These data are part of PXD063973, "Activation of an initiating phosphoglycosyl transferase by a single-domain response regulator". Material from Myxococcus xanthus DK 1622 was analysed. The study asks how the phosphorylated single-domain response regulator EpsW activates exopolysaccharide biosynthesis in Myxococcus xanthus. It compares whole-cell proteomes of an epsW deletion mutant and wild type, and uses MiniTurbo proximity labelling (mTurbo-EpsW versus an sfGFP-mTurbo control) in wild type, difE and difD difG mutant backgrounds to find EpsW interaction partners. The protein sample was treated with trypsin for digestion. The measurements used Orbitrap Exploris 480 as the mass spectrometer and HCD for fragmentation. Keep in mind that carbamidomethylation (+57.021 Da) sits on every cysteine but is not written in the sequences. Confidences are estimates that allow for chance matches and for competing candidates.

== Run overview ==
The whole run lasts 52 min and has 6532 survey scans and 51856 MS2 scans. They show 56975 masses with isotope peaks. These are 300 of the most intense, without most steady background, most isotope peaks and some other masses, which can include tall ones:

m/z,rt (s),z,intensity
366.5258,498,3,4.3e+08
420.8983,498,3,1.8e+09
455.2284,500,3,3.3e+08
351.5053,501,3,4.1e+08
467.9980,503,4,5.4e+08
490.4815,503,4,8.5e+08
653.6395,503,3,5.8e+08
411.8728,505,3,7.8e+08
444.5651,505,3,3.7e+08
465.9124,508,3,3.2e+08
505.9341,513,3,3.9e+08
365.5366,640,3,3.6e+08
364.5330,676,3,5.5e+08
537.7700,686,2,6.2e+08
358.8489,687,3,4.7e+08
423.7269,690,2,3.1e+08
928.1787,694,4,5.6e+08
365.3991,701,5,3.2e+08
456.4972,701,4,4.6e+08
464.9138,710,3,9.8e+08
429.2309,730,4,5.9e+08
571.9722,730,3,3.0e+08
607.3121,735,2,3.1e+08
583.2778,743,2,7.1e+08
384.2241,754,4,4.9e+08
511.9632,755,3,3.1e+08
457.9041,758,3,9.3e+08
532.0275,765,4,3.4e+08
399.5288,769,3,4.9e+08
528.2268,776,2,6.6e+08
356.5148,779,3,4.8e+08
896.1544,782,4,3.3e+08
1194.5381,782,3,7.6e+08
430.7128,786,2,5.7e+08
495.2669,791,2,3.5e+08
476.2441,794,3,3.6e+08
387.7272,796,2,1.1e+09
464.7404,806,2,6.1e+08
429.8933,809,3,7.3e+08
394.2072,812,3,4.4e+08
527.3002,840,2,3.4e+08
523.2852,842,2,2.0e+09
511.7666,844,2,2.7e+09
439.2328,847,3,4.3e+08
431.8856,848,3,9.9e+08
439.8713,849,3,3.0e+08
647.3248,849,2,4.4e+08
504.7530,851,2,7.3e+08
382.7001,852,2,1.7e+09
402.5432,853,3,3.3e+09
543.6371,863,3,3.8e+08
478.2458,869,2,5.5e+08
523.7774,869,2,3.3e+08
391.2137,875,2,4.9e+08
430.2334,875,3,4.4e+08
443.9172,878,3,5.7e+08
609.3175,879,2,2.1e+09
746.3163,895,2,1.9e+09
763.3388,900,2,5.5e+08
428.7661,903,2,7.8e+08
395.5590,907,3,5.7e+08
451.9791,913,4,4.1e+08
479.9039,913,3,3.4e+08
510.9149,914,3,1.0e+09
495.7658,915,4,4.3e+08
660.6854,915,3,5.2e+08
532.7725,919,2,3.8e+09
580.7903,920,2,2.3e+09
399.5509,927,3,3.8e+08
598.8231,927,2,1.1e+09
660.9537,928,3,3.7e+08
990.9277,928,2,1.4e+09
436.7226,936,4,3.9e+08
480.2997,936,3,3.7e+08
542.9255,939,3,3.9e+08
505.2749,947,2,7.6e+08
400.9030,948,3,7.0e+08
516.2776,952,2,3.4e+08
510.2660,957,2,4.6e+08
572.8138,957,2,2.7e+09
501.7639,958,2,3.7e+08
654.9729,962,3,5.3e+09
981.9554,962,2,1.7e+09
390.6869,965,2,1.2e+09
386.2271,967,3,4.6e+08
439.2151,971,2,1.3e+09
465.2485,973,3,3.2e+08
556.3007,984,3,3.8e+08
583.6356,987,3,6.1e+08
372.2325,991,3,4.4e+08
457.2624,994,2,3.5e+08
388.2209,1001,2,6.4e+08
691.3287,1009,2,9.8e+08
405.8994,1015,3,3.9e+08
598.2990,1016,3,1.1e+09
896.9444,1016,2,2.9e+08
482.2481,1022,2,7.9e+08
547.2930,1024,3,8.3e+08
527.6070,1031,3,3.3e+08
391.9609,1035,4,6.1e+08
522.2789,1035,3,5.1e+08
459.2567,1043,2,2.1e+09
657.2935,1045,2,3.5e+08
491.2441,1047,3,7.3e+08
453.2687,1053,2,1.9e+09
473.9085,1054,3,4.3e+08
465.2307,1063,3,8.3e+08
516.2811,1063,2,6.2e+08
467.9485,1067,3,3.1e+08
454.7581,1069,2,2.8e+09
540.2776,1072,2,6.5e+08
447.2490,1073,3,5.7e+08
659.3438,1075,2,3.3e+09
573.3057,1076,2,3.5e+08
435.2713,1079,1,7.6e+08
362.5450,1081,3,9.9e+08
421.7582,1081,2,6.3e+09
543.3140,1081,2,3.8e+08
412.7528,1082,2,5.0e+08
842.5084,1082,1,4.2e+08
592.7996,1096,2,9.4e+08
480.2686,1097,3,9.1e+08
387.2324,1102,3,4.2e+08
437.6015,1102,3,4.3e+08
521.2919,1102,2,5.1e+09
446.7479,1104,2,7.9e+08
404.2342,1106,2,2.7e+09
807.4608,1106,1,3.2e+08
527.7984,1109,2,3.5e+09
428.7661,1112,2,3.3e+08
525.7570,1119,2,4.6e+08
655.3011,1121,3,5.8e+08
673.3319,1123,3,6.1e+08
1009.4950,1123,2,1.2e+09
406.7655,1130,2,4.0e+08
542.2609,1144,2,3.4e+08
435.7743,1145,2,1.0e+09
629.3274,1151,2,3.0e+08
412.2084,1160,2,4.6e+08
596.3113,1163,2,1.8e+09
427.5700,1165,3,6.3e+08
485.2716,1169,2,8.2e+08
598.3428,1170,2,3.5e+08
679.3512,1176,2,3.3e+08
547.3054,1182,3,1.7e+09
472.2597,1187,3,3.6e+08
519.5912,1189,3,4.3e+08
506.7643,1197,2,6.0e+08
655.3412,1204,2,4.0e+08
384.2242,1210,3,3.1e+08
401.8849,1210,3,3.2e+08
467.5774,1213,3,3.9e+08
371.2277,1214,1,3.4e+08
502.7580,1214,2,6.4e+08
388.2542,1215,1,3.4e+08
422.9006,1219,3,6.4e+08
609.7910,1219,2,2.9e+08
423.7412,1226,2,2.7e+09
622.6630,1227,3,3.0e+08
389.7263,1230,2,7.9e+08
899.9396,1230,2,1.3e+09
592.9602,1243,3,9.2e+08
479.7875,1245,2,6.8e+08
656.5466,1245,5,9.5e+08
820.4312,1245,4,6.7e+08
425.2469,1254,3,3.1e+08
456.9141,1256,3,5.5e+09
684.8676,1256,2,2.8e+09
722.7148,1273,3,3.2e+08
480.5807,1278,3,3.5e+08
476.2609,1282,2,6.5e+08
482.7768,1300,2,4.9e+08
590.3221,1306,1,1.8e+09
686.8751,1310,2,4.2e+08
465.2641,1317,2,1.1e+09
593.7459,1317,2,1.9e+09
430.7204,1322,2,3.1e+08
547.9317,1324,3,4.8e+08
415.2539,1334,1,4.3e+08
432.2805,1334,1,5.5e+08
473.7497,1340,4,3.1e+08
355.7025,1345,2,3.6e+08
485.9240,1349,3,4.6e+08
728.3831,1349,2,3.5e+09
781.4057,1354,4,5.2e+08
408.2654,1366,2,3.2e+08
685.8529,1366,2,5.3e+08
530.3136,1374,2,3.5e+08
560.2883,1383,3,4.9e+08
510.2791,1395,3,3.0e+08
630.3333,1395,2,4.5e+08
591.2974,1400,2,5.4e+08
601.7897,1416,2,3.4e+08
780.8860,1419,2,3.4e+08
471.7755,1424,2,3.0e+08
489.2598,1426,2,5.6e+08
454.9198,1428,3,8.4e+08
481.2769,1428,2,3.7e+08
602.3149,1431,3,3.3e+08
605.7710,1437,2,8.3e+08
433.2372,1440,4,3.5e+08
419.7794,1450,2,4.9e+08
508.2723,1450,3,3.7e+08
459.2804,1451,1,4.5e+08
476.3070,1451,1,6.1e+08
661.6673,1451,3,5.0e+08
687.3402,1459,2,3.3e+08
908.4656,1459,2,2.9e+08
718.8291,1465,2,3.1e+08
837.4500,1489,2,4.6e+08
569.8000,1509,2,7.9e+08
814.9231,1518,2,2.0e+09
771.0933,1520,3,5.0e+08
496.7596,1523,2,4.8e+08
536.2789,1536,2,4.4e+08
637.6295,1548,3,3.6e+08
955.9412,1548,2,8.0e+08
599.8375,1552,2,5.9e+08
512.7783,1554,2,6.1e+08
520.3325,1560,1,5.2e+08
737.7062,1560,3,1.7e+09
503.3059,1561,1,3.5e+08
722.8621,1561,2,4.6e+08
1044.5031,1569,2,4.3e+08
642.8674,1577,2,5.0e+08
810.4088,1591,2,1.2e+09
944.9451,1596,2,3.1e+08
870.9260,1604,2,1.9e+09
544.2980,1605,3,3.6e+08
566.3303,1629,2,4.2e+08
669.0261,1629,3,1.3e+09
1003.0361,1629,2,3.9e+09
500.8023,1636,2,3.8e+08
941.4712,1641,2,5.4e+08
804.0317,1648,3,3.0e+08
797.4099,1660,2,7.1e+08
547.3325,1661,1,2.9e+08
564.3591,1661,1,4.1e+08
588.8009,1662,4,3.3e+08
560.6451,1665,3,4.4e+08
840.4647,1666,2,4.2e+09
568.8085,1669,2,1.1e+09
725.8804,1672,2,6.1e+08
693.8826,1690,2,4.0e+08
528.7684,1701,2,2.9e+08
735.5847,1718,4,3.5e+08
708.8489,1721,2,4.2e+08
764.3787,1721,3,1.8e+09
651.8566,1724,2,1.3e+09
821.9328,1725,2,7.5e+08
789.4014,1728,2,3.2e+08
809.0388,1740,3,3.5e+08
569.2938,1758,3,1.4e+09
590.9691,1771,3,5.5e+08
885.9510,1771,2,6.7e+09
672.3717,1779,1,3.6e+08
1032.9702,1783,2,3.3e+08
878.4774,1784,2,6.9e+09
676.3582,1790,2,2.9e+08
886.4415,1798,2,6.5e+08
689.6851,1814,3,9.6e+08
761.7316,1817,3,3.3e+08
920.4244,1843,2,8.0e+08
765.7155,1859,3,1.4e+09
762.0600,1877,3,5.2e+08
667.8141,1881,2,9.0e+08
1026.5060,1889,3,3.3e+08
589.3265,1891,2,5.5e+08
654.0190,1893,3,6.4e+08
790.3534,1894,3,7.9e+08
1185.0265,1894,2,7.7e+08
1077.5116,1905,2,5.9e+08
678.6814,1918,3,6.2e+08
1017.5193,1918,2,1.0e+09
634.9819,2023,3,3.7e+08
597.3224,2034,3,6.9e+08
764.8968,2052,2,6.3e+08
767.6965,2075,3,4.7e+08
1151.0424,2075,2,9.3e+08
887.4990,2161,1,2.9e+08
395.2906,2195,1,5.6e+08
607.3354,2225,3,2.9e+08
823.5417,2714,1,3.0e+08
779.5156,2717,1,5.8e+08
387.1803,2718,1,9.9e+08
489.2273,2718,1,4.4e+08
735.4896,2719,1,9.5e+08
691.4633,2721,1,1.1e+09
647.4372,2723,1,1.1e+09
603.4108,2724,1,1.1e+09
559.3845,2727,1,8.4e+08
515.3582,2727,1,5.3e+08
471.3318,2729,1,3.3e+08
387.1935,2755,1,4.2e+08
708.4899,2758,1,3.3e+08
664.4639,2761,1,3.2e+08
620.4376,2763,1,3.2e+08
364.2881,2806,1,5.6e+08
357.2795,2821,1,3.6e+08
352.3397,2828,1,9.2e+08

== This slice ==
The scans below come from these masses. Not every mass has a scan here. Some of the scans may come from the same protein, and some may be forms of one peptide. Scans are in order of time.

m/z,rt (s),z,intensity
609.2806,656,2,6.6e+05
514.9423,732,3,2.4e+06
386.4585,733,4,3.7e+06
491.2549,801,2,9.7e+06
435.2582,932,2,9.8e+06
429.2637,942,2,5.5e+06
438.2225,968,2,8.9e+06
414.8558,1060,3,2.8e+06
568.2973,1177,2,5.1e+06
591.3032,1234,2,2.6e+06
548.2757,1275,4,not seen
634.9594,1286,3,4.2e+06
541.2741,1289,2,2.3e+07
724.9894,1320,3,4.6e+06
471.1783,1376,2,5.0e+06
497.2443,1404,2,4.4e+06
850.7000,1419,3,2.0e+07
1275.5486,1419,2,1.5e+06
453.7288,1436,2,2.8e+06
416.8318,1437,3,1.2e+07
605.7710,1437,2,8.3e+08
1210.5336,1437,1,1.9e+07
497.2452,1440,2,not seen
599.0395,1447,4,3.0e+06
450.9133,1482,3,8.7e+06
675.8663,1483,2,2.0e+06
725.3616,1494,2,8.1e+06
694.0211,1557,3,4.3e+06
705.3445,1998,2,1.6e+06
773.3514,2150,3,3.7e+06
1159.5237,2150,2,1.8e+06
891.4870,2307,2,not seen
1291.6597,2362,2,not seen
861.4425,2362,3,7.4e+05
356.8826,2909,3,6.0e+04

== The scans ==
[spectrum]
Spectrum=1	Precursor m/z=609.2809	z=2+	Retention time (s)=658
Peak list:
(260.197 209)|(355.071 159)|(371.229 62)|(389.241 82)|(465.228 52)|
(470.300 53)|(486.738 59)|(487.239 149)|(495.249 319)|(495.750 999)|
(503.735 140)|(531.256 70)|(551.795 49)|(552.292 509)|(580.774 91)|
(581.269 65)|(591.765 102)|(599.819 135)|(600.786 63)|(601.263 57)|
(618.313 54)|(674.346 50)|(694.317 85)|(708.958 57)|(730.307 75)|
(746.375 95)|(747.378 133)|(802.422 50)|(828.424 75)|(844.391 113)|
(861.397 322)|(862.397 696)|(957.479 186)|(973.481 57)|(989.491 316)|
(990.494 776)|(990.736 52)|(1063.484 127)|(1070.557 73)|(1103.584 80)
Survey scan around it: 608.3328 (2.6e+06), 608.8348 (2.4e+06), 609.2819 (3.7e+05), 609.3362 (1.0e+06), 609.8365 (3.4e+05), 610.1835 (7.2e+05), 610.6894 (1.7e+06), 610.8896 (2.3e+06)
Leading candidate: GPGPSQYSGPDR
Confidence in the match: very likely, 90%
Labelled peaks: 531.256: y5, 694.317: y6, 503.735: y9++, 1063.484: y10, 580.774: y11++

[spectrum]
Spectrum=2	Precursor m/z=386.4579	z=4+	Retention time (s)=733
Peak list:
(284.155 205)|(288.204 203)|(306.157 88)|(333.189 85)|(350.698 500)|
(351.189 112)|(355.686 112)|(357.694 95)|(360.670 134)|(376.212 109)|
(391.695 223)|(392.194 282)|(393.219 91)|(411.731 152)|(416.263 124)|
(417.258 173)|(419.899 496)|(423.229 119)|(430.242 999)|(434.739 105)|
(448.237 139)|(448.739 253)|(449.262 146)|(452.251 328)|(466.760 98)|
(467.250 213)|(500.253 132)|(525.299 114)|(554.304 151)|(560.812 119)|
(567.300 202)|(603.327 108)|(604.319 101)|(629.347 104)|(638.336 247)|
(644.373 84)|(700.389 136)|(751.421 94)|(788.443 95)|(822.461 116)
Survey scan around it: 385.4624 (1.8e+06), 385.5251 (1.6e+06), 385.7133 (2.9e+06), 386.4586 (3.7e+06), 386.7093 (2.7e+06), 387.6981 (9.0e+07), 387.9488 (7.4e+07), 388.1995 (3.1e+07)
Leading candidate: STPHAVQALAHPASR
Confidence in the match: near certain, 99%
Labelled peaks: 333.189: y3, 430.242: y4, 567.300: y5, 284.155: y5++, 638.336: y6, 751.421: y7, 376.212: y7++, 822.461: y8, 411.731: y8++, 525.299: y10++, 560.812: y11++, 629.347: y12++, 419.899: y12+++, 452.251: y13+++, 466.760: y9-H2O++, 467.250: y9-NH3++, 306.157: internal PHA, 604.319: internal PHAVQA

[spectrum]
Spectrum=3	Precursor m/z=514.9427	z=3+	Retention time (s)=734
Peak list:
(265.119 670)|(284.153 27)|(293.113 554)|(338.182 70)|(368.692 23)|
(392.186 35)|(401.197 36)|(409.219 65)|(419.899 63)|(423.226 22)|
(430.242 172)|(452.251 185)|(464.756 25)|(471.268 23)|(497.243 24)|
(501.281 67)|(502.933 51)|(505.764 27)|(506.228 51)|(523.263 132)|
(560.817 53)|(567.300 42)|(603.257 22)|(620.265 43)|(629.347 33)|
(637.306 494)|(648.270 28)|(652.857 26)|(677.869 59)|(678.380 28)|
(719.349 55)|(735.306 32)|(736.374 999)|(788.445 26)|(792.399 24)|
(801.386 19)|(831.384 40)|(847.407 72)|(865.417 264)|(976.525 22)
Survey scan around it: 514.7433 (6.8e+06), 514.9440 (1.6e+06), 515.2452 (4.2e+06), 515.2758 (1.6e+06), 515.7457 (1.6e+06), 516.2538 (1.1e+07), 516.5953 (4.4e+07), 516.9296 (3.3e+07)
Same neutral mass as scan 2, in a different charge state and at about the same time. Shared peaks include that scan's y4, y5, y5++, y11++, y12++, y12+++ and y13+++.
Leading candidate: STPHAVQALAHPASR
Confidence in the match: very likely, 90%
Labelled peaks: 430.242: y4, 567.300: y5, 284.153: y5++, 560.817: y11++, 629.347: y12++, 419.899: y12+++, 677.869: y13++, 452.251: y13+++, 792.399: b8, 976.525: b10
Looks chimeric with: YEVNNAYR [z=2] - 293.113: b2, 338.182: y2, 409.219: y3, 506.228: b4, 523.263: y4, 620.265: b5, 637.306: y5, 736.374: y6, 865.417: y7

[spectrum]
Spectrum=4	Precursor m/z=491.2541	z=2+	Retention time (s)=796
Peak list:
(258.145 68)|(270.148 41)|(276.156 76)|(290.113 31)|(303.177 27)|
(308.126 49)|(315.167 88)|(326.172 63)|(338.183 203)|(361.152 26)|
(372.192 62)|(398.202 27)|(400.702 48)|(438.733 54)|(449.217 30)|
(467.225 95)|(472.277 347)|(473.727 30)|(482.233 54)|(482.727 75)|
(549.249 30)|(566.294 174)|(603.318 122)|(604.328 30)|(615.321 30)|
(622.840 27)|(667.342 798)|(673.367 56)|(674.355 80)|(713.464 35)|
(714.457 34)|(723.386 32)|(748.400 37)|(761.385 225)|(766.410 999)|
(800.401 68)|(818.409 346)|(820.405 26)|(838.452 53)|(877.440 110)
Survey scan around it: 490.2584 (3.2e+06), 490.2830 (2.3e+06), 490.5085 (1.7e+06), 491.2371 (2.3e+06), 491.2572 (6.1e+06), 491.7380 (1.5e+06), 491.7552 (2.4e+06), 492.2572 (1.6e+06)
Leading candidate: SQVTVEYR
Confidence in the match: near certain, 99%
Labelled peaks: 338.183: y2, 467.225: y3, 566.294: y4, 667.342: y5, 766.410: y6, 315.167: b3, 449.217: y3-H2O, 748.400: y6-H2O, 877.440: y7-NH3, 438.733: y7-H2O++, 398.202: b4-H2O

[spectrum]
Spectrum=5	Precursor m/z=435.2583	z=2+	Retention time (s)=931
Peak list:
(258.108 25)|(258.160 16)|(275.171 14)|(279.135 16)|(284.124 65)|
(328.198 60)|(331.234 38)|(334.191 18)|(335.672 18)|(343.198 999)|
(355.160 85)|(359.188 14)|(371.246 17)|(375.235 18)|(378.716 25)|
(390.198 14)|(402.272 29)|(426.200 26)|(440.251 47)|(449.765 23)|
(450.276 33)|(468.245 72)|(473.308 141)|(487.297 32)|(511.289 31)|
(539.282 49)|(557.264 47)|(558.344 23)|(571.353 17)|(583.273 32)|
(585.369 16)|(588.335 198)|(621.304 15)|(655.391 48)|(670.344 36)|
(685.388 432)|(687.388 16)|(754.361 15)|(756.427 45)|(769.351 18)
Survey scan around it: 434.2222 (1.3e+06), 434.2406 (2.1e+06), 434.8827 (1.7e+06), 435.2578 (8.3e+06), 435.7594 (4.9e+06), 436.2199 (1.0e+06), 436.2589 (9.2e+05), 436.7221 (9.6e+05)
Leading candidate: LAPDAALAK
Confidence in the match: near certain, 99%
Labelled peaks: 331.234: y3, 402.272: y4, 473.308: y5, 588.335: y6, 685.388: y7, 343.198: y7++, 756.427: y8, 378.716: y8++, 468.245: b5, 539.282: b6, 334.191: y7-H2O++, 440.251: a5, 511.289: a6, 258.108: internal DAA, 284.124: internal APD, 355.160: internal APDA

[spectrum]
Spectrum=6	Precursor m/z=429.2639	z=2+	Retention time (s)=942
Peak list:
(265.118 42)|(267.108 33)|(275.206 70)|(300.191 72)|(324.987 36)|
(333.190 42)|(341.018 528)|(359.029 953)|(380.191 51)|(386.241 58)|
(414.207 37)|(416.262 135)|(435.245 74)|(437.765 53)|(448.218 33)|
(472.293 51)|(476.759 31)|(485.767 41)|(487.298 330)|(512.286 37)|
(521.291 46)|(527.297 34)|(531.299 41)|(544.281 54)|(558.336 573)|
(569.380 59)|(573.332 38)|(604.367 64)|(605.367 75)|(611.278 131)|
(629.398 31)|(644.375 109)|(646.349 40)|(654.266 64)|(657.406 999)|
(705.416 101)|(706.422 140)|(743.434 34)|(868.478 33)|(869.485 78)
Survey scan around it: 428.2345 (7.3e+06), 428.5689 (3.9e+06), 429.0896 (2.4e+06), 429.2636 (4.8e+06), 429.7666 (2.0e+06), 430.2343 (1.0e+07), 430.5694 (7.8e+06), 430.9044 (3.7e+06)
Leading candidate: TVVAAGLAR
Confidence in the match: near certain, 99%
Labelled peaks: 416.262: y4, 487.298: y5, 558.336: y6, 657.406: y7, 300.191: b3

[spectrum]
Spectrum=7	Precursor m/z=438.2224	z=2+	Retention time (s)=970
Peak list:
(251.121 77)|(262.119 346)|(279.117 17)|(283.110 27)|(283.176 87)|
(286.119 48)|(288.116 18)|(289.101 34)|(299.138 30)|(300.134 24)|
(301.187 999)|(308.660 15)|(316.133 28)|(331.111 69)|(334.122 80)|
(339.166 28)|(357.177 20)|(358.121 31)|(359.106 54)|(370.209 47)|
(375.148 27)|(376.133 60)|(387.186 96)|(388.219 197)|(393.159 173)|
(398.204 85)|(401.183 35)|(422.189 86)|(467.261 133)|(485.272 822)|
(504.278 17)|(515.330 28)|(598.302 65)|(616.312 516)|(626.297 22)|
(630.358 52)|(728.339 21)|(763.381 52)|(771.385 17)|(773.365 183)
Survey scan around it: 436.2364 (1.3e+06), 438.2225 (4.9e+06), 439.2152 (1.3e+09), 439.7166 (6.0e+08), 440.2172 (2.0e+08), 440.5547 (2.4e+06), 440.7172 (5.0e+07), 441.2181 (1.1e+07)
Leading candidate: NMDGVLAR
Confidence in the match: very likely, 90%
Labelled peaks: 515.330: y5, 630.358: y6
Looks chimeric with: NFMPSPGK [z=2] - 262.119: b2, 301.187: y3, 388.219: y4, 393.159: b3, 485.272: y5, 616.312: y6, 763.381: y7

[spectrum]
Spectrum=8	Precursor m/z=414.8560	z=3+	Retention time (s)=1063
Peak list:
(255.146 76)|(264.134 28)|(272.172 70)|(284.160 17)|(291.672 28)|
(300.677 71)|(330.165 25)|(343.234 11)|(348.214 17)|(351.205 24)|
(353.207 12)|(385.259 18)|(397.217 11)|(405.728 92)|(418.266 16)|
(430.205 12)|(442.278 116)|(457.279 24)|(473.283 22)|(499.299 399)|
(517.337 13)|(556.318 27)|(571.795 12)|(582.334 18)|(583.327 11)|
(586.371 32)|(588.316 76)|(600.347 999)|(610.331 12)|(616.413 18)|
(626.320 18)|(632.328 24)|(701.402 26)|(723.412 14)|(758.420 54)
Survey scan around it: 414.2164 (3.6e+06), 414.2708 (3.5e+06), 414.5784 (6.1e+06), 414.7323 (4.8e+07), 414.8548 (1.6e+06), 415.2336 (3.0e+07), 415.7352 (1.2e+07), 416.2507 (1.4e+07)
Leading candidate: SSYSFGWSHGK
Confidence in the match: toss-up, 60%
Labelled peaks: -
Looks chimeric with: DITGGLPR [z=2] - 272.172: y2, 330.165: b3, 385.259: y3, 442.278: y4, 499.299: y5, 600.347: y6

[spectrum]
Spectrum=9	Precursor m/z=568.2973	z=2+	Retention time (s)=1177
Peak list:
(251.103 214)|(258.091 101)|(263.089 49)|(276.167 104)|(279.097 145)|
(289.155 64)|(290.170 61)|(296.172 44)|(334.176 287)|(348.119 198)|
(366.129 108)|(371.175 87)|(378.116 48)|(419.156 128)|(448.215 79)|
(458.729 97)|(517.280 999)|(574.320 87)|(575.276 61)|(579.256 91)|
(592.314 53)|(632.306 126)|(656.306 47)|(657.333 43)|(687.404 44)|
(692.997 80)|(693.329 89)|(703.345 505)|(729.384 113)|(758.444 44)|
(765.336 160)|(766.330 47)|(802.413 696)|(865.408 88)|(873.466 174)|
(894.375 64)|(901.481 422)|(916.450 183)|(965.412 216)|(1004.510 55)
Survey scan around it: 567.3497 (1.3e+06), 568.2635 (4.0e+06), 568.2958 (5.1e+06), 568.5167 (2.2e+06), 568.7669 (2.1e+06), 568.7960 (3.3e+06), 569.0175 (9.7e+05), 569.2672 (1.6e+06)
Leading candidate: AYVVADPCIK
Confidence in the match: very likely, 90%
Labelled peaks: 517.280: y4, 632.306: y5, 703.345: y6, 802.413: y7, 901.481: y8, 334.176: b3, 258.091: internal PC, 371.175: internal PCI

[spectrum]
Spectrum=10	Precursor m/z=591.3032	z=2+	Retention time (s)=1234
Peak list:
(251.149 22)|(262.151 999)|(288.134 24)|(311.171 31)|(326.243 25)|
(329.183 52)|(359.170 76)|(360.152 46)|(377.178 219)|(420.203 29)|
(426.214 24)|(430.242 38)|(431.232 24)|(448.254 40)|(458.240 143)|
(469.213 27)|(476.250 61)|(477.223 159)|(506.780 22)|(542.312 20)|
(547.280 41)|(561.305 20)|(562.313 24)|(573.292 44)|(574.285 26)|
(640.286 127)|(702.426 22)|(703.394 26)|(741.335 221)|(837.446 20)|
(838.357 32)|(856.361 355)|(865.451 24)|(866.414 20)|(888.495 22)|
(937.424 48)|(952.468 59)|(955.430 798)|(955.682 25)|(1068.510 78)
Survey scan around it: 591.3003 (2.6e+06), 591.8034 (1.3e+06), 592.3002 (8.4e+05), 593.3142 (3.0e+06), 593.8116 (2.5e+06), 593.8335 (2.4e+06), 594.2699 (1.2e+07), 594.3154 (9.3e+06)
Leading candidate: IIVDTYGGMGR
Confidence in the match: near certain, 99%
Labelled peaks: 420.203: y4, 477.223: y5, 640.286: y6, 741.335: y7, 856.361: y8, 955.430: y9, 1068.510: y10, 326.243: b3, 838.357: y8-H2O, 937.424: y9-H2O, 469.213: y9-H2O++

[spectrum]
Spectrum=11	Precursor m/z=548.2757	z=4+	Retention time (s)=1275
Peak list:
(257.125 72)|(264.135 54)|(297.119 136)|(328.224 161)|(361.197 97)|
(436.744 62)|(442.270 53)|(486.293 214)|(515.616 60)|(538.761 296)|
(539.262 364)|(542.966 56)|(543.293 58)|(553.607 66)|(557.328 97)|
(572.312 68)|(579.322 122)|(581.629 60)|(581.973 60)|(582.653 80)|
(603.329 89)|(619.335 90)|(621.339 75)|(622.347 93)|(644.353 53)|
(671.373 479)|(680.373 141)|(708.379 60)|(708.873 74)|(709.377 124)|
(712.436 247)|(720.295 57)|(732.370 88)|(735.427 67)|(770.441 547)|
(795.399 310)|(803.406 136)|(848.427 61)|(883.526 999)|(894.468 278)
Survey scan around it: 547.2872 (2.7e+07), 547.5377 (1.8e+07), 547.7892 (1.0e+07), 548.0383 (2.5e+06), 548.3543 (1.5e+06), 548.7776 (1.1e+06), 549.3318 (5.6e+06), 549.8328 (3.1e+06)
Leading candidate: no peptide assigned

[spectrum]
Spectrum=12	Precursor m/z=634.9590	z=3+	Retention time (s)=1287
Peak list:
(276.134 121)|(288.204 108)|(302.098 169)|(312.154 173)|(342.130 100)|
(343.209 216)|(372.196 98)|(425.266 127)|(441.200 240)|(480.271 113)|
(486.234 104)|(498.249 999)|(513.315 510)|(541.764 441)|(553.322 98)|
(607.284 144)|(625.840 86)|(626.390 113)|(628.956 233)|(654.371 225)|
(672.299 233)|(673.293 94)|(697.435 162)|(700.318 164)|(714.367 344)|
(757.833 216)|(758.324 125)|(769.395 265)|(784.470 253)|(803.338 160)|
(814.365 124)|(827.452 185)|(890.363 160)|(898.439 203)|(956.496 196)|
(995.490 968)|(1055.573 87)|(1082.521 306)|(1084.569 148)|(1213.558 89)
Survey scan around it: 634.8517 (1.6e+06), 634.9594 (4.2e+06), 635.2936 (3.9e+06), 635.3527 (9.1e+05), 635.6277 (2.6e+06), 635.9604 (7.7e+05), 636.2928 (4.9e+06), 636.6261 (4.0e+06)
Leading candidate: QFLDGEMSPEDTQHLR
Confidence in the match: near certain, 99%
Labelled peaks: 288.204: y2, 425.266: y3, 553.322: y4, 654.371: y5, 769.395: y6, 898.439: y7, 995.490: y8, 498.249: y8++, 1082.521: y9, 541.764: y9++, 1213.558: y10, 607.284: y10++, 700.318: y12++, 757.833: y13++, 814.365: y14++, 276.134: b2, 372.196: b3-NH3, 486.234: b4-H2O, 672.299: b6-H2O, 803.338: b7-H2O, 890.363: b8-H2O, 628.956: prec-H2O+++, 302.098: internal DGE, 342.130: internal PED

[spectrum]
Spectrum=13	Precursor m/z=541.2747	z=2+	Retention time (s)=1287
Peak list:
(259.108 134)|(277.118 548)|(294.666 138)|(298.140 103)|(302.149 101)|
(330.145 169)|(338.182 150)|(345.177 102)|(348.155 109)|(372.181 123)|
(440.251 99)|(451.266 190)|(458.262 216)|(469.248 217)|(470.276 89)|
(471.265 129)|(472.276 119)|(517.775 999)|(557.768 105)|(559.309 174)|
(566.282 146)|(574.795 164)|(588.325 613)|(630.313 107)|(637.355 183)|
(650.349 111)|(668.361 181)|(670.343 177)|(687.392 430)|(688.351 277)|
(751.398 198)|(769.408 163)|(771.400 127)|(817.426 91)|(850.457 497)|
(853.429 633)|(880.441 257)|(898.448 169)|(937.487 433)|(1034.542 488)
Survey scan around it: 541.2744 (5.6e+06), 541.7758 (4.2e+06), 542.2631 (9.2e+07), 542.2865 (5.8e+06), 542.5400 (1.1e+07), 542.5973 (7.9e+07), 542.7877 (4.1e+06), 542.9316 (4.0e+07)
Leading candidate: EVSEKLTEF
Confidence in the match: very likely, 85%
Labelled peaks: 637.355: y5, 853.429: y7, 277.118: y2-H2O, 298.140: b3-H2O, 668.361: b6-H2O, 769.408: b7-H2O, 898.448: b8-H2O, 345.177: internal SEK, 458.262: internal SEKL, 472.276: internal EKLT

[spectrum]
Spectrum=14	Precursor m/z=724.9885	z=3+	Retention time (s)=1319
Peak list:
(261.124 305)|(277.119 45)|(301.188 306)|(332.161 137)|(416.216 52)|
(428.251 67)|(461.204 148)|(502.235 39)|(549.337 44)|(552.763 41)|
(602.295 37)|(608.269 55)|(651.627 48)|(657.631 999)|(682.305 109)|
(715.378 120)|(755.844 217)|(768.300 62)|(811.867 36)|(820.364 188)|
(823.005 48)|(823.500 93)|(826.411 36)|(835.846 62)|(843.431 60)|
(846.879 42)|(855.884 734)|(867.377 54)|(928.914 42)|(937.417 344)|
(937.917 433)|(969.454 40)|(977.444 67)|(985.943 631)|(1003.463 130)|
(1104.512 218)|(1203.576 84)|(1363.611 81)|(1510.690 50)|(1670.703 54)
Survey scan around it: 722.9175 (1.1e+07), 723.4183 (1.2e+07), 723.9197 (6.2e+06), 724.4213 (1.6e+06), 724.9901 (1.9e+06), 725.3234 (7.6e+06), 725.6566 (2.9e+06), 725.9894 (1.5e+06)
Leading candidate: AMPYAEFCVTCQGNKDGPK
Confidence in the match: near certain, 99%
Labelled peaks: 301.188: y3, 416.216: y4, 715.378: y7, 843.431: y8, 1003.463: y9, 502.235: y9++, 1104.512: y10, 552.763: y10++, 1203.576: y11, 602.295: y11++, 1363.611: y12, 682.305: y12++, 1510.690: y13, 755.844: y13++, 820.364: y14++, 855.884: y15++, 937.417: y16++, 985.943: y17++, 657.631: y17+++, 826.411: y8-NH3, 846.879: y15-H2O++, 261.124: internal PY, 277.119: internal EF, 332.161: internal PYA, 461.204: internal PYAE, 608.269: internal PYAEF, 768.300: internal PYAEFC, 937.917: y16++ iso1

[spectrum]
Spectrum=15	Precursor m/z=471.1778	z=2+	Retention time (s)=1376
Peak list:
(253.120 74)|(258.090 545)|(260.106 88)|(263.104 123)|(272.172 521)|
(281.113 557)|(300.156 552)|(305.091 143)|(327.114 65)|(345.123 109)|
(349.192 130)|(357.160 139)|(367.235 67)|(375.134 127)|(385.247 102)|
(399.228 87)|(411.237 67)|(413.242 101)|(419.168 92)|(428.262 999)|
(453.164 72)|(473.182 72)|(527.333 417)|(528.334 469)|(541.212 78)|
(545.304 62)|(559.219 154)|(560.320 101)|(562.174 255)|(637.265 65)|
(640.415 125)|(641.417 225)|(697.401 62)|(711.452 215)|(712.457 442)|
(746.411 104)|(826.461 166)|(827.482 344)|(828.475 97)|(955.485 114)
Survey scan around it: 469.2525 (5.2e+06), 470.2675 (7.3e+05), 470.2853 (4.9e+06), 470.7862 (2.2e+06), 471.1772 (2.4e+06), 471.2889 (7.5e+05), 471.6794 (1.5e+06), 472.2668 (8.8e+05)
Leading candidate: GCSPCVDF
Confidence in the match: toss-up, 50%
Labelled peaks: 281.113: y2, 637.265: y5, 305.091: b3, 562.174: b5, 263.104: y2-H2O

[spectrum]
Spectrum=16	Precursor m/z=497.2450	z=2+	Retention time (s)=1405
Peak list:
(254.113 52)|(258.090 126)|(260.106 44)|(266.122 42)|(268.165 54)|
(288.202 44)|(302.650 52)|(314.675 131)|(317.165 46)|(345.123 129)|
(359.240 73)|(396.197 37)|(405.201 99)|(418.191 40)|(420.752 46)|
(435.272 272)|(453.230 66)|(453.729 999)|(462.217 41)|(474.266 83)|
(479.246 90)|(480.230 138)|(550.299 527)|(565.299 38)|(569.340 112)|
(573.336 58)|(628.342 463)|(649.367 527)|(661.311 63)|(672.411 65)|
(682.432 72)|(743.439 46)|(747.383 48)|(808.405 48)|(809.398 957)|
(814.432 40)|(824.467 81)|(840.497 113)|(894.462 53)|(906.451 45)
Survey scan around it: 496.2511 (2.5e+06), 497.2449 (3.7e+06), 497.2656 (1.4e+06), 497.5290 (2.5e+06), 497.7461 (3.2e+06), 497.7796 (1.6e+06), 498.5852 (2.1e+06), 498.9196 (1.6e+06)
Leading candidate: SPCVDFLR
Confidence in the match: near certain, 99%
Labelled peaks: 288.202: y2, 435.272: y3, 550.299: y4, 649.367: y5, 809.398: y6, 405.201: y6++, 906.451: y7, 453.729: y7++, 345.123: b3, 396.197: y6-H2O++, 258.090: internal PC, 260.106: internal CV

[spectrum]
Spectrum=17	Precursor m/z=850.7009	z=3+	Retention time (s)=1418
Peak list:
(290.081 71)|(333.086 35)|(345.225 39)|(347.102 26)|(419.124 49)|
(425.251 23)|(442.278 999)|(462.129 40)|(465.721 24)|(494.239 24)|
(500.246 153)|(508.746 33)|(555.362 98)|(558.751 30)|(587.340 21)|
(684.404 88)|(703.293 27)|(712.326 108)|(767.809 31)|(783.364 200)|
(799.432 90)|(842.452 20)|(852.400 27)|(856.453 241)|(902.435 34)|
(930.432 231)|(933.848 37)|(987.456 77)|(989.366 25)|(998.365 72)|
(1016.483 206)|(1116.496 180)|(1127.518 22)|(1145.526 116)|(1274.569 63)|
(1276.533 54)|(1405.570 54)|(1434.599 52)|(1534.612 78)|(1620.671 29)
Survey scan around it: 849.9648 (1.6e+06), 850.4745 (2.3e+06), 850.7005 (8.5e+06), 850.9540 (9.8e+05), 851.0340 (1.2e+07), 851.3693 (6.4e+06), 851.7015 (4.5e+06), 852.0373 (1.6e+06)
Leading candidate: LRDDPDAFGECEECGDEIPLGR
Confidence in the match: near certain, 99%
Labelled peaks: 345.225: y3, 442.278: y4, 555.362: y5, 684.404: y6, 799.432: y7, 856.453: y8, 1016.483: y9, 508.746: y9++, 1145.526: y10, 1274.569: y11, 1434.599: y12, 1620.671: y14, 500.246: b4, 712.326: b6, 783.364: b7, 930.432: b8, 465.721: b8++, 987.456: b9, 1116.496: b10, 558.751: b10++, 1276.533: b11, 1405.570: b12, 703.293: b12++, 1534.612: b13, 767.809: b13++, 933.848: b16++, 998.365: b17++, 425.251: y4-NH3, 1127.518: y10-H2O, 989.366: b17-H2O++, 902.435: a8, 290.081: internal EC, 333.086: internal CGD, 347.102: internal GEC, 419.124: internal ECE, 462.129: internal ECGD

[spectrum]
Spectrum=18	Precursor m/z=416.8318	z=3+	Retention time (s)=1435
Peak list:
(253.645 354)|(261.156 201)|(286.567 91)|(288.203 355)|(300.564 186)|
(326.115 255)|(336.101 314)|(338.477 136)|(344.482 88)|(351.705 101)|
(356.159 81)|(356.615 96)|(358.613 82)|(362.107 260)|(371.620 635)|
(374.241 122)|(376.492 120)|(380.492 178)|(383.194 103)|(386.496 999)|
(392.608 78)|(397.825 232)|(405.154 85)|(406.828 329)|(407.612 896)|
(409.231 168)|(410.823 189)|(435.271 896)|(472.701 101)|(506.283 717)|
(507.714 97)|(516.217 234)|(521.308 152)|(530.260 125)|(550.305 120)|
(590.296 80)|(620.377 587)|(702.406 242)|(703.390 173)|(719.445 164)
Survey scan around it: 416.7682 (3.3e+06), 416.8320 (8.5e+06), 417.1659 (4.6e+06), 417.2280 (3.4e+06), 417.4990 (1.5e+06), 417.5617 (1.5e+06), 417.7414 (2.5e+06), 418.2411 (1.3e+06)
Leading candidate: GCSPCVDFLR + a calcium ion in place of two protons (+37.947 Da) (site open)
Confidence in the match: toss-up, 40%
Labelled peaks: 288.203: y2, 435.271: y3, 472.701: y7++, 516.217: y8++, 344.482: y8+++, 397.825: y9+++, 507.714: y8-NH3++, 410.823: prec-H2O+++

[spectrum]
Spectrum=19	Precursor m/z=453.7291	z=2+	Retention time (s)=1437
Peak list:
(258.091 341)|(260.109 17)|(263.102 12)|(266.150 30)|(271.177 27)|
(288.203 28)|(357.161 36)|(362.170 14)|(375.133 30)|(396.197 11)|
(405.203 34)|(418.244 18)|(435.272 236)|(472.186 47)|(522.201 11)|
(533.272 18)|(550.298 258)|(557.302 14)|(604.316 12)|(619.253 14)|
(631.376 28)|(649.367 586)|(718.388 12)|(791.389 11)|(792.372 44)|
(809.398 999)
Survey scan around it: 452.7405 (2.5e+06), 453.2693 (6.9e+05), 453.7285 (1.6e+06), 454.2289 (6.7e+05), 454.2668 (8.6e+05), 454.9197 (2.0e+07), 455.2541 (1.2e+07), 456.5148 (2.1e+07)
Compared with scan 16, the neutral mass is about 87.03 Da lighter. Shared peaks include scan 16's y2, y3, y4, y5, y6 and y6++. Shifted by that mass: scan 16's b3 to 258.091 (b2 here).
Leading candidate: PCVDFLR
Confidence in the match: near certain, 99%
Labelled peaks: 288.203: y2, 435.272: y3, 550.298: y4, 649.367: y5, 809.398: y6, 405.203: y6++, 258.091: b2, 357.161: b3, 472.186: b4, 619.253: b5, 271.177: y2-NH3, 418.244: y3-NH3, 533.272: y4-NH3, 791.389: y6-H2O, 792.372: y6-NH3, 396.197: y6-H2O++, 260.109: internal CV, 263.102: internal DF, 362.170: internal VDF, 375.133: internal CVD, 522.201: internal CVDF

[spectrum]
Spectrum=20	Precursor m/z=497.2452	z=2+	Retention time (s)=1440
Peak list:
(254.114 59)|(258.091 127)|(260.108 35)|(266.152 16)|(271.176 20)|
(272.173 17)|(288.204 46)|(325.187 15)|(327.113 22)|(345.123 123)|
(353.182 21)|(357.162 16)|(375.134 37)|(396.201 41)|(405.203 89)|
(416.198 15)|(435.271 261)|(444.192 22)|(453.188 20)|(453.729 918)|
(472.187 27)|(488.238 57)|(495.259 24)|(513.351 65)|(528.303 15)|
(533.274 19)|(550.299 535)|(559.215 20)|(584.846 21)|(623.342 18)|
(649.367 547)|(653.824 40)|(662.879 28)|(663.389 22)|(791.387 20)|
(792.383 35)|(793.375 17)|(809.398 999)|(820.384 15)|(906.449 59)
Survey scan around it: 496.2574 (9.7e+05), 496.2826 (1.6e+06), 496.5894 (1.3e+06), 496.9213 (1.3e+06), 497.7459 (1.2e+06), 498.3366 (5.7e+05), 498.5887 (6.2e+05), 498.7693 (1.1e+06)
The same precursor as scan 16. The peaks in common include scan 16's y2, y3, y4, y5, y6, y6++, y7 and y7++.
Leading candidate: SPCVDFLR
Confidence in the match: near certain, 99%
Labelled peaks: 288.204: y2, 435.271: y3, 550.299: y4, 649.367: y5, 325.187: y5++, 809.398: y6, 405.203: y6++, 906.449: y7, 453.729: y7++, 345.123: b3, 444.192: b4, 559.215: b5, 271.176: y2-NH3, 533.274: y4-NH3, 791.387: y6-H2O, 396.201: y6-H2O++, 327.113: b3-H2O, 416.198: a4, 488.238: prec-H2O++, 258.091: internal PC, 260.108: internal CV, 357.162: internal PCV, 375.134: internal CVD, 472.187: internal PCVD

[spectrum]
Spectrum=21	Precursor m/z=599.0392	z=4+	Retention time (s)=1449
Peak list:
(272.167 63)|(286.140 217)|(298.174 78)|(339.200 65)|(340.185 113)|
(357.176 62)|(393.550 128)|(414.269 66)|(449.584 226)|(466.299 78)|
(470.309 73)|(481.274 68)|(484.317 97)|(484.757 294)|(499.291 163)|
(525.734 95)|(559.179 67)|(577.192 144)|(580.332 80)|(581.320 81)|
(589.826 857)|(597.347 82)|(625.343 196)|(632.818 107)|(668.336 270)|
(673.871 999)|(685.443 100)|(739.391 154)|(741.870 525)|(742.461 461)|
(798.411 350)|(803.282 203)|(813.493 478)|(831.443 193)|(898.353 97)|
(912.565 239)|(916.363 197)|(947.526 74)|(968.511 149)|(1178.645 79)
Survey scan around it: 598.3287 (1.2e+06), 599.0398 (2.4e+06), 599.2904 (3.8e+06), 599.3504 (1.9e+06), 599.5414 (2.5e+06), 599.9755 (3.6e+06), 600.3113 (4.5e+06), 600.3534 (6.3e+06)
Leading candidate: ACDETPELMPAPIHYAHAITR
Confidence in the match: very likely, 90%
Labelled peaks: 597.347: y5, 831.443: y7, 968.511: y8, 484.757: y8++, 1178.645: y10, 589.826: y10++, 393.550: y10+++, 625.343: y11++, 673.871: y12++, 449.584: y12+++, 739.391: y13++, 577.192: b5, 803.282: b7, 916.363: b8, 559.179: b5-H2O, 898.353: b8-H2O, 340.185: internal PEL

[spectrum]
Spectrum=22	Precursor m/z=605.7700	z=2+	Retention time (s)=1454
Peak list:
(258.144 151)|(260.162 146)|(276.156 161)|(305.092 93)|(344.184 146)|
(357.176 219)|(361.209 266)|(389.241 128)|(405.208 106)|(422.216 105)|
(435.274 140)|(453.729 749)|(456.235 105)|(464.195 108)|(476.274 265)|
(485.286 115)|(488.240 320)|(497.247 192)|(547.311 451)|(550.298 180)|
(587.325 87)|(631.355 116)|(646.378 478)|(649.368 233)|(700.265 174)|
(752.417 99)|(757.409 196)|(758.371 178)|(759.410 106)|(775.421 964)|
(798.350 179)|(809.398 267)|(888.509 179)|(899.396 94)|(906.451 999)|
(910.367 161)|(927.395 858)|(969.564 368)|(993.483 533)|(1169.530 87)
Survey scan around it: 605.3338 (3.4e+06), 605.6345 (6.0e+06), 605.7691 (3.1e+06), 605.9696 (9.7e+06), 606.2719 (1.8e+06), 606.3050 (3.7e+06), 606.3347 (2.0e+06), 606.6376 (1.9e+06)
Against scan 20, this peptide measures about 217.05 Da heavier. Shared peaks include that scan's y3, y4, y5, y6, y7 and y7++.
Leading candidate: GCSPCVDFLR
Confidence in the match: near certain, 99%
Labelled peaks: 435.274: y3, 550.298: y4, 649.368: y5, 809.398: y6, 906.451: y7, 453.729: y7++, 993.483: y8, 497.247: y8++, 305.092: b3, 631.355: y5-H2O, 488.240: y8-H2O++

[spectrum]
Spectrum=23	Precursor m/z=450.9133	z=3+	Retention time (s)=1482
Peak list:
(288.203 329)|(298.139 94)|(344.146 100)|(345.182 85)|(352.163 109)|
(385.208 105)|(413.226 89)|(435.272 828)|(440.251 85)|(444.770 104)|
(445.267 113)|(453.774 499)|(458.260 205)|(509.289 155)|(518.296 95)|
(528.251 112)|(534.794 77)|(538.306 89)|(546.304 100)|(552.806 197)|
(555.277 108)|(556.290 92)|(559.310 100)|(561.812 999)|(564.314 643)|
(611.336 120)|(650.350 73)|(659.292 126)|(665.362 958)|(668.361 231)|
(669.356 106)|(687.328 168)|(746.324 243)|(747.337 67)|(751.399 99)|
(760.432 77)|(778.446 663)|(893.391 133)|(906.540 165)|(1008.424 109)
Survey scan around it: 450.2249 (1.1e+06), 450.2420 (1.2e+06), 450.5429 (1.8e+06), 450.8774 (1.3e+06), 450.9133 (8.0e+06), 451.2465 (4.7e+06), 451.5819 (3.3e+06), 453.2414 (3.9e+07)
Leading candidate: EVSEKLTEFLR
Confidence in the match: near certain, 99%
Labelled peaks: 288.203: y2, 435.272: y3, 564.314: y4, 665.362: y5, 778.446: y6, 906.540: y7, 453.774: y7++, 518.296: y8++, 561.812: y9++, 546.304: y4-H2O, 760.432: y6-H2O, 444.770: y7-H2O++, 509.289: y8-H2O++, 552.806: y9-H2O++, 298.139: b3-H2O, 555.277: b5-H2O, 668.361: b6-H2O, 385.208: b7-H2O++, 458.260: internal SEKL, 445.267: y7-H2O++ iso1

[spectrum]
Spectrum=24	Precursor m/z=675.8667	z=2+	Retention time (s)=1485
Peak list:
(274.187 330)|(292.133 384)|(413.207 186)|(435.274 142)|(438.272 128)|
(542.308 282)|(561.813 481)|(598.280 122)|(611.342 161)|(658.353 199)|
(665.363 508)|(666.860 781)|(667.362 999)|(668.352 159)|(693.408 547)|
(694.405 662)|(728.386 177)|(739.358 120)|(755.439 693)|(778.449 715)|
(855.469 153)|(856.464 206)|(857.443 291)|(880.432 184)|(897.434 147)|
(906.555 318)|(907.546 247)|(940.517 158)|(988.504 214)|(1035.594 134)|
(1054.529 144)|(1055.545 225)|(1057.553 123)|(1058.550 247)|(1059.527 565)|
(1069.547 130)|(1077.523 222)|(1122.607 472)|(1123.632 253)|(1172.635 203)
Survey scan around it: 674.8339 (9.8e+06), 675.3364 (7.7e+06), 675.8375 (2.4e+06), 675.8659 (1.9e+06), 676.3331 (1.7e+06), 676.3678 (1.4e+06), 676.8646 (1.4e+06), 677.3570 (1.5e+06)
The same neutral mass as scan 23, in a different charge state and at about the same time. The peaks in common include scan 23's y3, y5, y6, y7 and y9++.
Leading candidate: EVSEKLTEFLR
Confidence in the match: near certain, 99%
Labelled peaks: 435.274: y3, 665.363: y5, 778.449: y6, 906.555: y7, 1035.594: y8, 1122.607: y9, 561.813: y9++, 611.342: y10++, 668.352: b6-H2O, 666.860: prec-H2O++, 667.362: prec-NH3++

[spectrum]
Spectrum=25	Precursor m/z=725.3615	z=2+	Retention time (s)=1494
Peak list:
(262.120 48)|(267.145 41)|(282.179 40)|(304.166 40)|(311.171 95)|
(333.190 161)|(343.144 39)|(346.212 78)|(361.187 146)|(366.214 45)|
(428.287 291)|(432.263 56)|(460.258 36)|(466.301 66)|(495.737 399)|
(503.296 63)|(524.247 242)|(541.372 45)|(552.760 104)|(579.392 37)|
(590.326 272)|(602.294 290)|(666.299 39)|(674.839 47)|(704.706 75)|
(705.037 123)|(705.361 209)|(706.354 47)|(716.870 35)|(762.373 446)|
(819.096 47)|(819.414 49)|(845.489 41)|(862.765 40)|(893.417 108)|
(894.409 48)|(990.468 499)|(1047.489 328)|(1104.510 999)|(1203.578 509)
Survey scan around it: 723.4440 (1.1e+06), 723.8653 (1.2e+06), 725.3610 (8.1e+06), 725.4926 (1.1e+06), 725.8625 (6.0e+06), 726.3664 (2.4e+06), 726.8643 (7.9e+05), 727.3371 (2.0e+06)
Leading candidate: FVVGGPMGDSGLTGR
Confidence in the match: near certain, 99%
Labelled peaks: 333.190: y3, 503.296: y5, 590.326: y6, 762.373: y8, 893.417: y9, 990.468: y10, 495.737: y10++, 1047.489: y11, 524.247: y11++, 1104.510: y12, 552.760: y12++, 1203.578: y13, 602.294: y13++, 346.212: b3, 460.258: b5, 432.263: a5, 311.171: internal VGGP, 343.144: internal GGPM

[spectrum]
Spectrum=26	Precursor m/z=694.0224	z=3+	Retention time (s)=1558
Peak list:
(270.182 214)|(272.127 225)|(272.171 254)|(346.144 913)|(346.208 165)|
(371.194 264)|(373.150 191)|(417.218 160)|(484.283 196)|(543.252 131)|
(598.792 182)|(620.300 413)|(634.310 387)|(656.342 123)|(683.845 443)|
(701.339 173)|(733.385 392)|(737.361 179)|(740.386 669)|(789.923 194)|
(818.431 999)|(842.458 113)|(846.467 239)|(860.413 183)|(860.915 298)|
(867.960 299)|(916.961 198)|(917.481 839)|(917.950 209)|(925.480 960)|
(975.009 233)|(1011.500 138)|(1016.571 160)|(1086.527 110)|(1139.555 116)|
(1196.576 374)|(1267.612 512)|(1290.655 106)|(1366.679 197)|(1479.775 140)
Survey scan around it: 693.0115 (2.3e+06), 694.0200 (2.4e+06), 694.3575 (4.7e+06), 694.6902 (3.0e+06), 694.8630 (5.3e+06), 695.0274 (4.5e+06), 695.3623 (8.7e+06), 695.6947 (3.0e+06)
Leading candidate: MVDVGVLVAGQCDKYVQAK
Confidence in the match: near certain, 99%
Labelled peaks: 346.208: y3, 1011.500: y8, 1139.555: y9, 1196.576: y10, 598.792: y10++, 1267.612: y11, 634.310: y11++, 1366.679: y12, 683.845: y12++, 1479.775: y13, 740.386: y13++, 789.923: y14++, 818.431: y15++, 867.960: y16++, 925.480: y17++, 975.009: y18++, 346.144: b3, 916.961: y17-NH3++, 270.182: internal GVL, 272.127: internal DVG, 371.194: internal VDVG

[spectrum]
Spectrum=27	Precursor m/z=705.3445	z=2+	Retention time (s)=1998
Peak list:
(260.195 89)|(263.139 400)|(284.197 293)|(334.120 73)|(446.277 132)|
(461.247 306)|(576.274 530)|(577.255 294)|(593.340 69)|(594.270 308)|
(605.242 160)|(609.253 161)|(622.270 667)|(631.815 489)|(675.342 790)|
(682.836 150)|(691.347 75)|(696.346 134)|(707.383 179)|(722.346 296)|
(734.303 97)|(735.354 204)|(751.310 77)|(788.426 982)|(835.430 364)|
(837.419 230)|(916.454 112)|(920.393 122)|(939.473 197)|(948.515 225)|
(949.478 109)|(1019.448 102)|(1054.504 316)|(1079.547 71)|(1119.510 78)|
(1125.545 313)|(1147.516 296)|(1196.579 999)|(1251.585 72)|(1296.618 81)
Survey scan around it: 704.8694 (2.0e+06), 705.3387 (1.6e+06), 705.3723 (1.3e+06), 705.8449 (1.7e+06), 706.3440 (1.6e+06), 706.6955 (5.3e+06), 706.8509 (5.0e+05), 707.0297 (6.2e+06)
Leading candidate: ASN[+0.9840]GMLLIDDFGR
Confidence in the match: likely, 80%
Labelled peaks: 609.253: y5, 722.346: y6, 835.430: y7, 948.515: y8, 1079.547: y9, 1251.585: y11, 916.454: b9, 696.346: prec-H2O++

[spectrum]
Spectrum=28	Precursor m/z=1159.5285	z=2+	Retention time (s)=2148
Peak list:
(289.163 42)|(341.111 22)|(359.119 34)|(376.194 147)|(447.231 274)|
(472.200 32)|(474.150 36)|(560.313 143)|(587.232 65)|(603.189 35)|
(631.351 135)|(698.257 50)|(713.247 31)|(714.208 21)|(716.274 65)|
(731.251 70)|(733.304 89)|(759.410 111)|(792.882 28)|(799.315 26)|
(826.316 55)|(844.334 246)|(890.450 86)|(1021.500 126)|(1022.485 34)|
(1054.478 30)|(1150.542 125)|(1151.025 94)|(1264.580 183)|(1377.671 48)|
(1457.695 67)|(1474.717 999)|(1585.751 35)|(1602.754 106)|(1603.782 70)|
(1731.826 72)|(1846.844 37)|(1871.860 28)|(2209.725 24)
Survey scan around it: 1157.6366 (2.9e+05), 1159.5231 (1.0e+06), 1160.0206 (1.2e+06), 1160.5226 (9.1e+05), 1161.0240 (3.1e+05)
Leading candidate: IGGDEDEQPLNEMMQAIASNR
Confidence in the match: near certain, 99%
Labelled peaks: 289.163: y2, 376.194: y3, 447.231: y4, 560.313: y5, 631.351: y6, 759.410: y7, 890.450: y8, 1021.500: y9, 1150.542: y10, 1264.580: y11, 1377.671: y12, 1474.717: y13, 1602.754: y14, 1731.826: y15, 1846.844: y16, 472.200: b5, 587.232: b6, 716.274: b7, 844.334: b8, 1054.478: b10, 1457.695: y13-NH3, 1585.751: y14-NH3, 792.882: y14-H2O++, 698.257: b7-H2O, 826.316: b8-H2O, 1151.025: prec-NH3++, 359.119: internal GGDE

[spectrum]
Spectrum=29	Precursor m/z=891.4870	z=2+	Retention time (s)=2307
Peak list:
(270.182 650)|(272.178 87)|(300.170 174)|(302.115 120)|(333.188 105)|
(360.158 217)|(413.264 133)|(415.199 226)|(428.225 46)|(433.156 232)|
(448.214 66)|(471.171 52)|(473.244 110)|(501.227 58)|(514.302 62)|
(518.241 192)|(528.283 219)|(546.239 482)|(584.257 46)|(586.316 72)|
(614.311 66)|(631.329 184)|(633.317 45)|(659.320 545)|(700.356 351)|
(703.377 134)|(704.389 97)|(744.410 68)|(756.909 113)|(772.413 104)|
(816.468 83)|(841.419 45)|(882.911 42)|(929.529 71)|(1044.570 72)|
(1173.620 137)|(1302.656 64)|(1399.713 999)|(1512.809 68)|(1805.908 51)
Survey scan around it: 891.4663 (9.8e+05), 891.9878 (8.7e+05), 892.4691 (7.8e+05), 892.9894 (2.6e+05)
Leading candidate: GLVLPEEDLLALADTGR
Confidence in the match: near certain, 99%
Labelled peaks: 333.188: y3, 448.214: y4, 703.377: y7, 816.468: y8, 929.529: y9, 1044.570: y10, 1173.620: y11, 1302.656: y12, 1399.713: y13, 700.356: y13++, 1512.809: y14, 756.909: y14++, 270.182: b3, 471.171: internal PEED, 584.257: internal PEEDL

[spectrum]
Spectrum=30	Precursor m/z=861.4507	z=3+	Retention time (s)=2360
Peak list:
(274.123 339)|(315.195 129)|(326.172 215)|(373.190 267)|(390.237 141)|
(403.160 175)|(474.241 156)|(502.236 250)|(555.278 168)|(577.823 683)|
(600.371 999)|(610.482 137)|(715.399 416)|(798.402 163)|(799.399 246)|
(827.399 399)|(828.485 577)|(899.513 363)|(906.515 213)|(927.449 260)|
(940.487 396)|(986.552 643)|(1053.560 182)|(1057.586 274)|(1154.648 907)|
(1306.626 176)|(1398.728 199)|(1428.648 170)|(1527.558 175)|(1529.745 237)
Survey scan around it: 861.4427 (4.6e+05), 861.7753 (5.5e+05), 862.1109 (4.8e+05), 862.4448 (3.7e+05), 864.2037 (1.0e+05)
Leading candidate: AMAVEPEVLLMDEPASALDPIATAK
Confidence in the match: very likely, 90%
Labelled peaks: 390.237: y4, 600.371: y6, 715.399: y7, 828.485: y8, 899.513: y9, 986.552: y10, 1057.586: y11, 1154.648: y12, 577.823: y12++, 1398.728: y14, 1529.745: y15, 274.123: b3, 373.190: b4, 502.236: b5, 827.399: b8, 940.487: b9, 1053.560: b10, 1428.648: b13, 474.241: a5, 799.399: a8, 326.172: internal VEP, 555.278: internal PASALD

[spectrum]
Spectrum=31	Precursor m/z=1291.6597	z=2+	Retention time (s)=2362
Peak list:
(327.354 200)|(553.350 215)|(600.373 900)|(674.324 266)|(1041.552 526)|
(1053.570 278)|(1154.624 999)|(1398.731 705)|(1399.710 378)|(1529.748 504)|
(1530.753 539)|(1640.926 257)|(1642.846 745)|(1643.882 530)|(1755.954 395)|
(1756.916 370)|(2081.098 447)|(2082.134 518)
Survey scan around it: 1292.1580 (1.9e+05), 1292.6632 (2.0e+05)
Same neutral mass as scan 30, in a different charge state and at about the same time. The peaks in common include that scan's b10, y6, y12, y14 and y15.
Leading candidate: AMAVEPEVLLMDEPASALDPIATAK
Confidence in the match: very likely, 90%
Labelled peaks: 600.373: y6, 1154.624: y12, 1398.731: y14, 1529.748: y15, 1642.846: y16, 1755.954: y17, 2081.098: y20, 1053.570: b10, 1530.753: y15 iso1

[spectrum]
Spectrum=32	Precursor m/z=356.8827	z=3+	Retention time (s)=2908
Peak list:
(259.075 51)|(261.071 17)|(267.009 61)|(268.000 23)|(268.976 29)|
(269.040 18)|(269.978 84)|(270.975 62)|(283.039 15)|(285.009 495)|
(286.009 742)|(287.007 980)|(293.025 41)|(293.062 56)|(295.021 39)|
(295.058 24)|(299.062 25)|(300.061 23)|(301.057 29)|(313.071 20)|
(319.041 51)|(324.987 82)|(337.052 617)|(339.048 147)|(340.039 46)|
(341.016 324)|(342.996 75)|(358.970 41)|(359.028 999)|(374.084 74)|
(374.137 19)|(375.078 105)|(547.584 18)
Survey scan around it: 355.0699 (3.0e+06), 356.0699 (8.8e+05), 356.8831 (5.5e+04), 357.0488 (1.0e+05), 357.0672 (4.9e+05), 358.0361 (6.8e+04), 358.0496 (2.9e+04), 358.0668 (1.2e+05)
Leading candidate: no reliable match

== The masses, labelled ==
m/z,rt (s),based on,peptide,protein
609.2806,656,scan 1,GPGPSQYSGPDR,ATPase (Q1D5B7)
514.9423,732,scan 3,STPHAVQALAHPASR,Non-haem dioxygenase N-terminal domain-containing protein (Q1CW03)
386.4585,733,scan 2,STPHAVQALAHPASR,Non-haem dioxygenase N-terminal domain-containing protein (Q1CW03)
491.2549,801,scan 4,SQVTVEYR,metK
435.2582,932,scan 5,LAPDAALAK,Non-haem dioxygenase N-terminal domain-containing protein (Q1CW03)
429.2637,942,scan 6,TVVAAGLAR,metK
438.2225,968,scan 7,NMDGVLAR,"C4-type zinc finger domain protein, DksA/TraR family (Q1D0G7)"
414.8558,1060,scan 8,SSYSFGWSHGK (uncertain),"Non-haem dioxygenase N-terminal domain-containing protein (Q1CW03), if the peptide is right"
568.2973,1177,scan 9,AYVVADPCIK,Ferredoxin (Q1D7W4)
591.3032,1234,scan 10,IIVDTYGGMGR,metK
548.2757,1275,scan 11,unlabelled,-
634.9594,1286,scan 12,QFLDGEMSPEDTQHLR,Conserved domain protein (Q1CYE0)
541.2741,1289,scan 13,EVSEKLTEF,Conserved domain protein (Q1CYE0)
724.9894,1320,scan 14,AMPYAEFCVTCQGNKDGPK,"C4-type zinc finger domain protein, DksA/TraR family (Q1D0G7)"
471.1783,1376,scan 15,GCSPCVDF (only a guess),"Conserved domain protein (Q1CYE0), if the peptide is right"
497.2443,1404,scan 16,SPCVDFLR,Conserved domain protein (Q1CYE0)
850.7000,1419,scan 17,LRDDPDAFGECEECGDEIPLGR,"C4-type zinc finger domain protein, DksA/TraR family (Q1D0G7)"
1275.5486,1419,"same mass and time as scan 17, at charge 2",LRDDPDAFGECEECGDEIPLGR,"C4-type zinc finger domain protein, DksA/TraR family (Q1D0G7)"
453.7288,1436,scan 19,PCVDFLR,Conserved domain protein (Q1CYE0)
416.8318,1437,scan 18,GCSPCVDFLR with a calcium ion in place of two protons (+37.947 Da) (unlocalised) (only a guess),"Conserved domain protein (Q1CYE0), if the peptide is right"
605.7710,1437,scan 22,GCSPCVDFLR,Conserved domain protein (Q1CYE0)
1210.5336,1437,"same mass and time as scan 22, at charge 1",GCSPCVDFLR,Conserved domain protein (Q1CYE0)
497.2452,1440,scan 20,SPCVDFLR,Conserved domain protein (Q1CYE0)
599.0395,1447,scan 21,ACDETPELMPAPIHYAHAITR,metK
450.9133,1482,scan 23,EVSEKLTEFLR,Conserved domain protein (Q1CYE0)
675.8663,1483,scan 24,EVSEKLTEFLR,Conserved domain protein (Q1CYE0)
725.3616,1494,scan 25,FVVGGPMGDSGLTGR,metK
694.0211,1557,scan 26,MVDVGVLVAGQCDKYVQAK,Non-haem dioxygenase N-terminal domain-containing protein (Q1CW03)
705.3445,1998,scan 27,ASN[+0.9840]GMLLIDDFGR (uncertain),"ATPase (Q1D5B7), if the peptide is right"
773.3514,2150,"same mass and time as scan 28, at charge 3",IGGDEDEQPLNEMMQAIASNR,"C4-type zinc finger domain protein, DksA/TraR family (Q1D0G7)"
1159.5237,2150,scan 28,IGGDEDEQPLNEMMQAIASNR,"C4-type zinc finger domain protein, DksA/TraR family (Q1D0G7)"
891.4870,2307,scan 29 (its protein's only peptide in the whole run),GLVLPEEDLLALADTGR,Uncharacterized protein (Q1D9T8) (rests on one peptide)
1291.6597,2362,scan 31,AMAVEPEVLLMDEPASALDPIATAK,pstB
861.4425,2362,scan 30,AMAVEPEVLLMDEPASALDPIATAK,pstB
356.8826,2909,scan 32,unlabelled,-

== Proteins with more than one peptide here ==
- Scans 2, 3, 5 and 26: 3 peptides of Non-haem dioxygenase N-terminal domain-containing protein (MXAN_7307, Q1CW03). These scans cover residues 248-266, 271-279 and 388-402 of its 459 residues. Scan 8 may belong here too.
- Scans 4, 6, 10, 21 and 25: 5 peptides of S-adenosylmethionine synthase (metK, Q1CY83). These scans cover residues 126-146, 165-172, 229-243, 245-255 and 283-291 of its 396 residues.
- Scans 7, 14, 17 and 28: 4 peptides of C4-type zinc finger domain protein, DksA/TraR family (MXAN_5718, Q1D0G7). These scans cover residues 38-58, 61-68, 76-97 and 100-118 of its 130 residues.
- Scans 12, 13, 16, 19, 20, 22, 23 and 24: 6 peptides of Conserved domain protein (MXAN_6460, Q1CYE0). These scans cover residues 13-28, 33-42 and 62-72 of its 79 residues. Scans 15 and 18 may belong here too.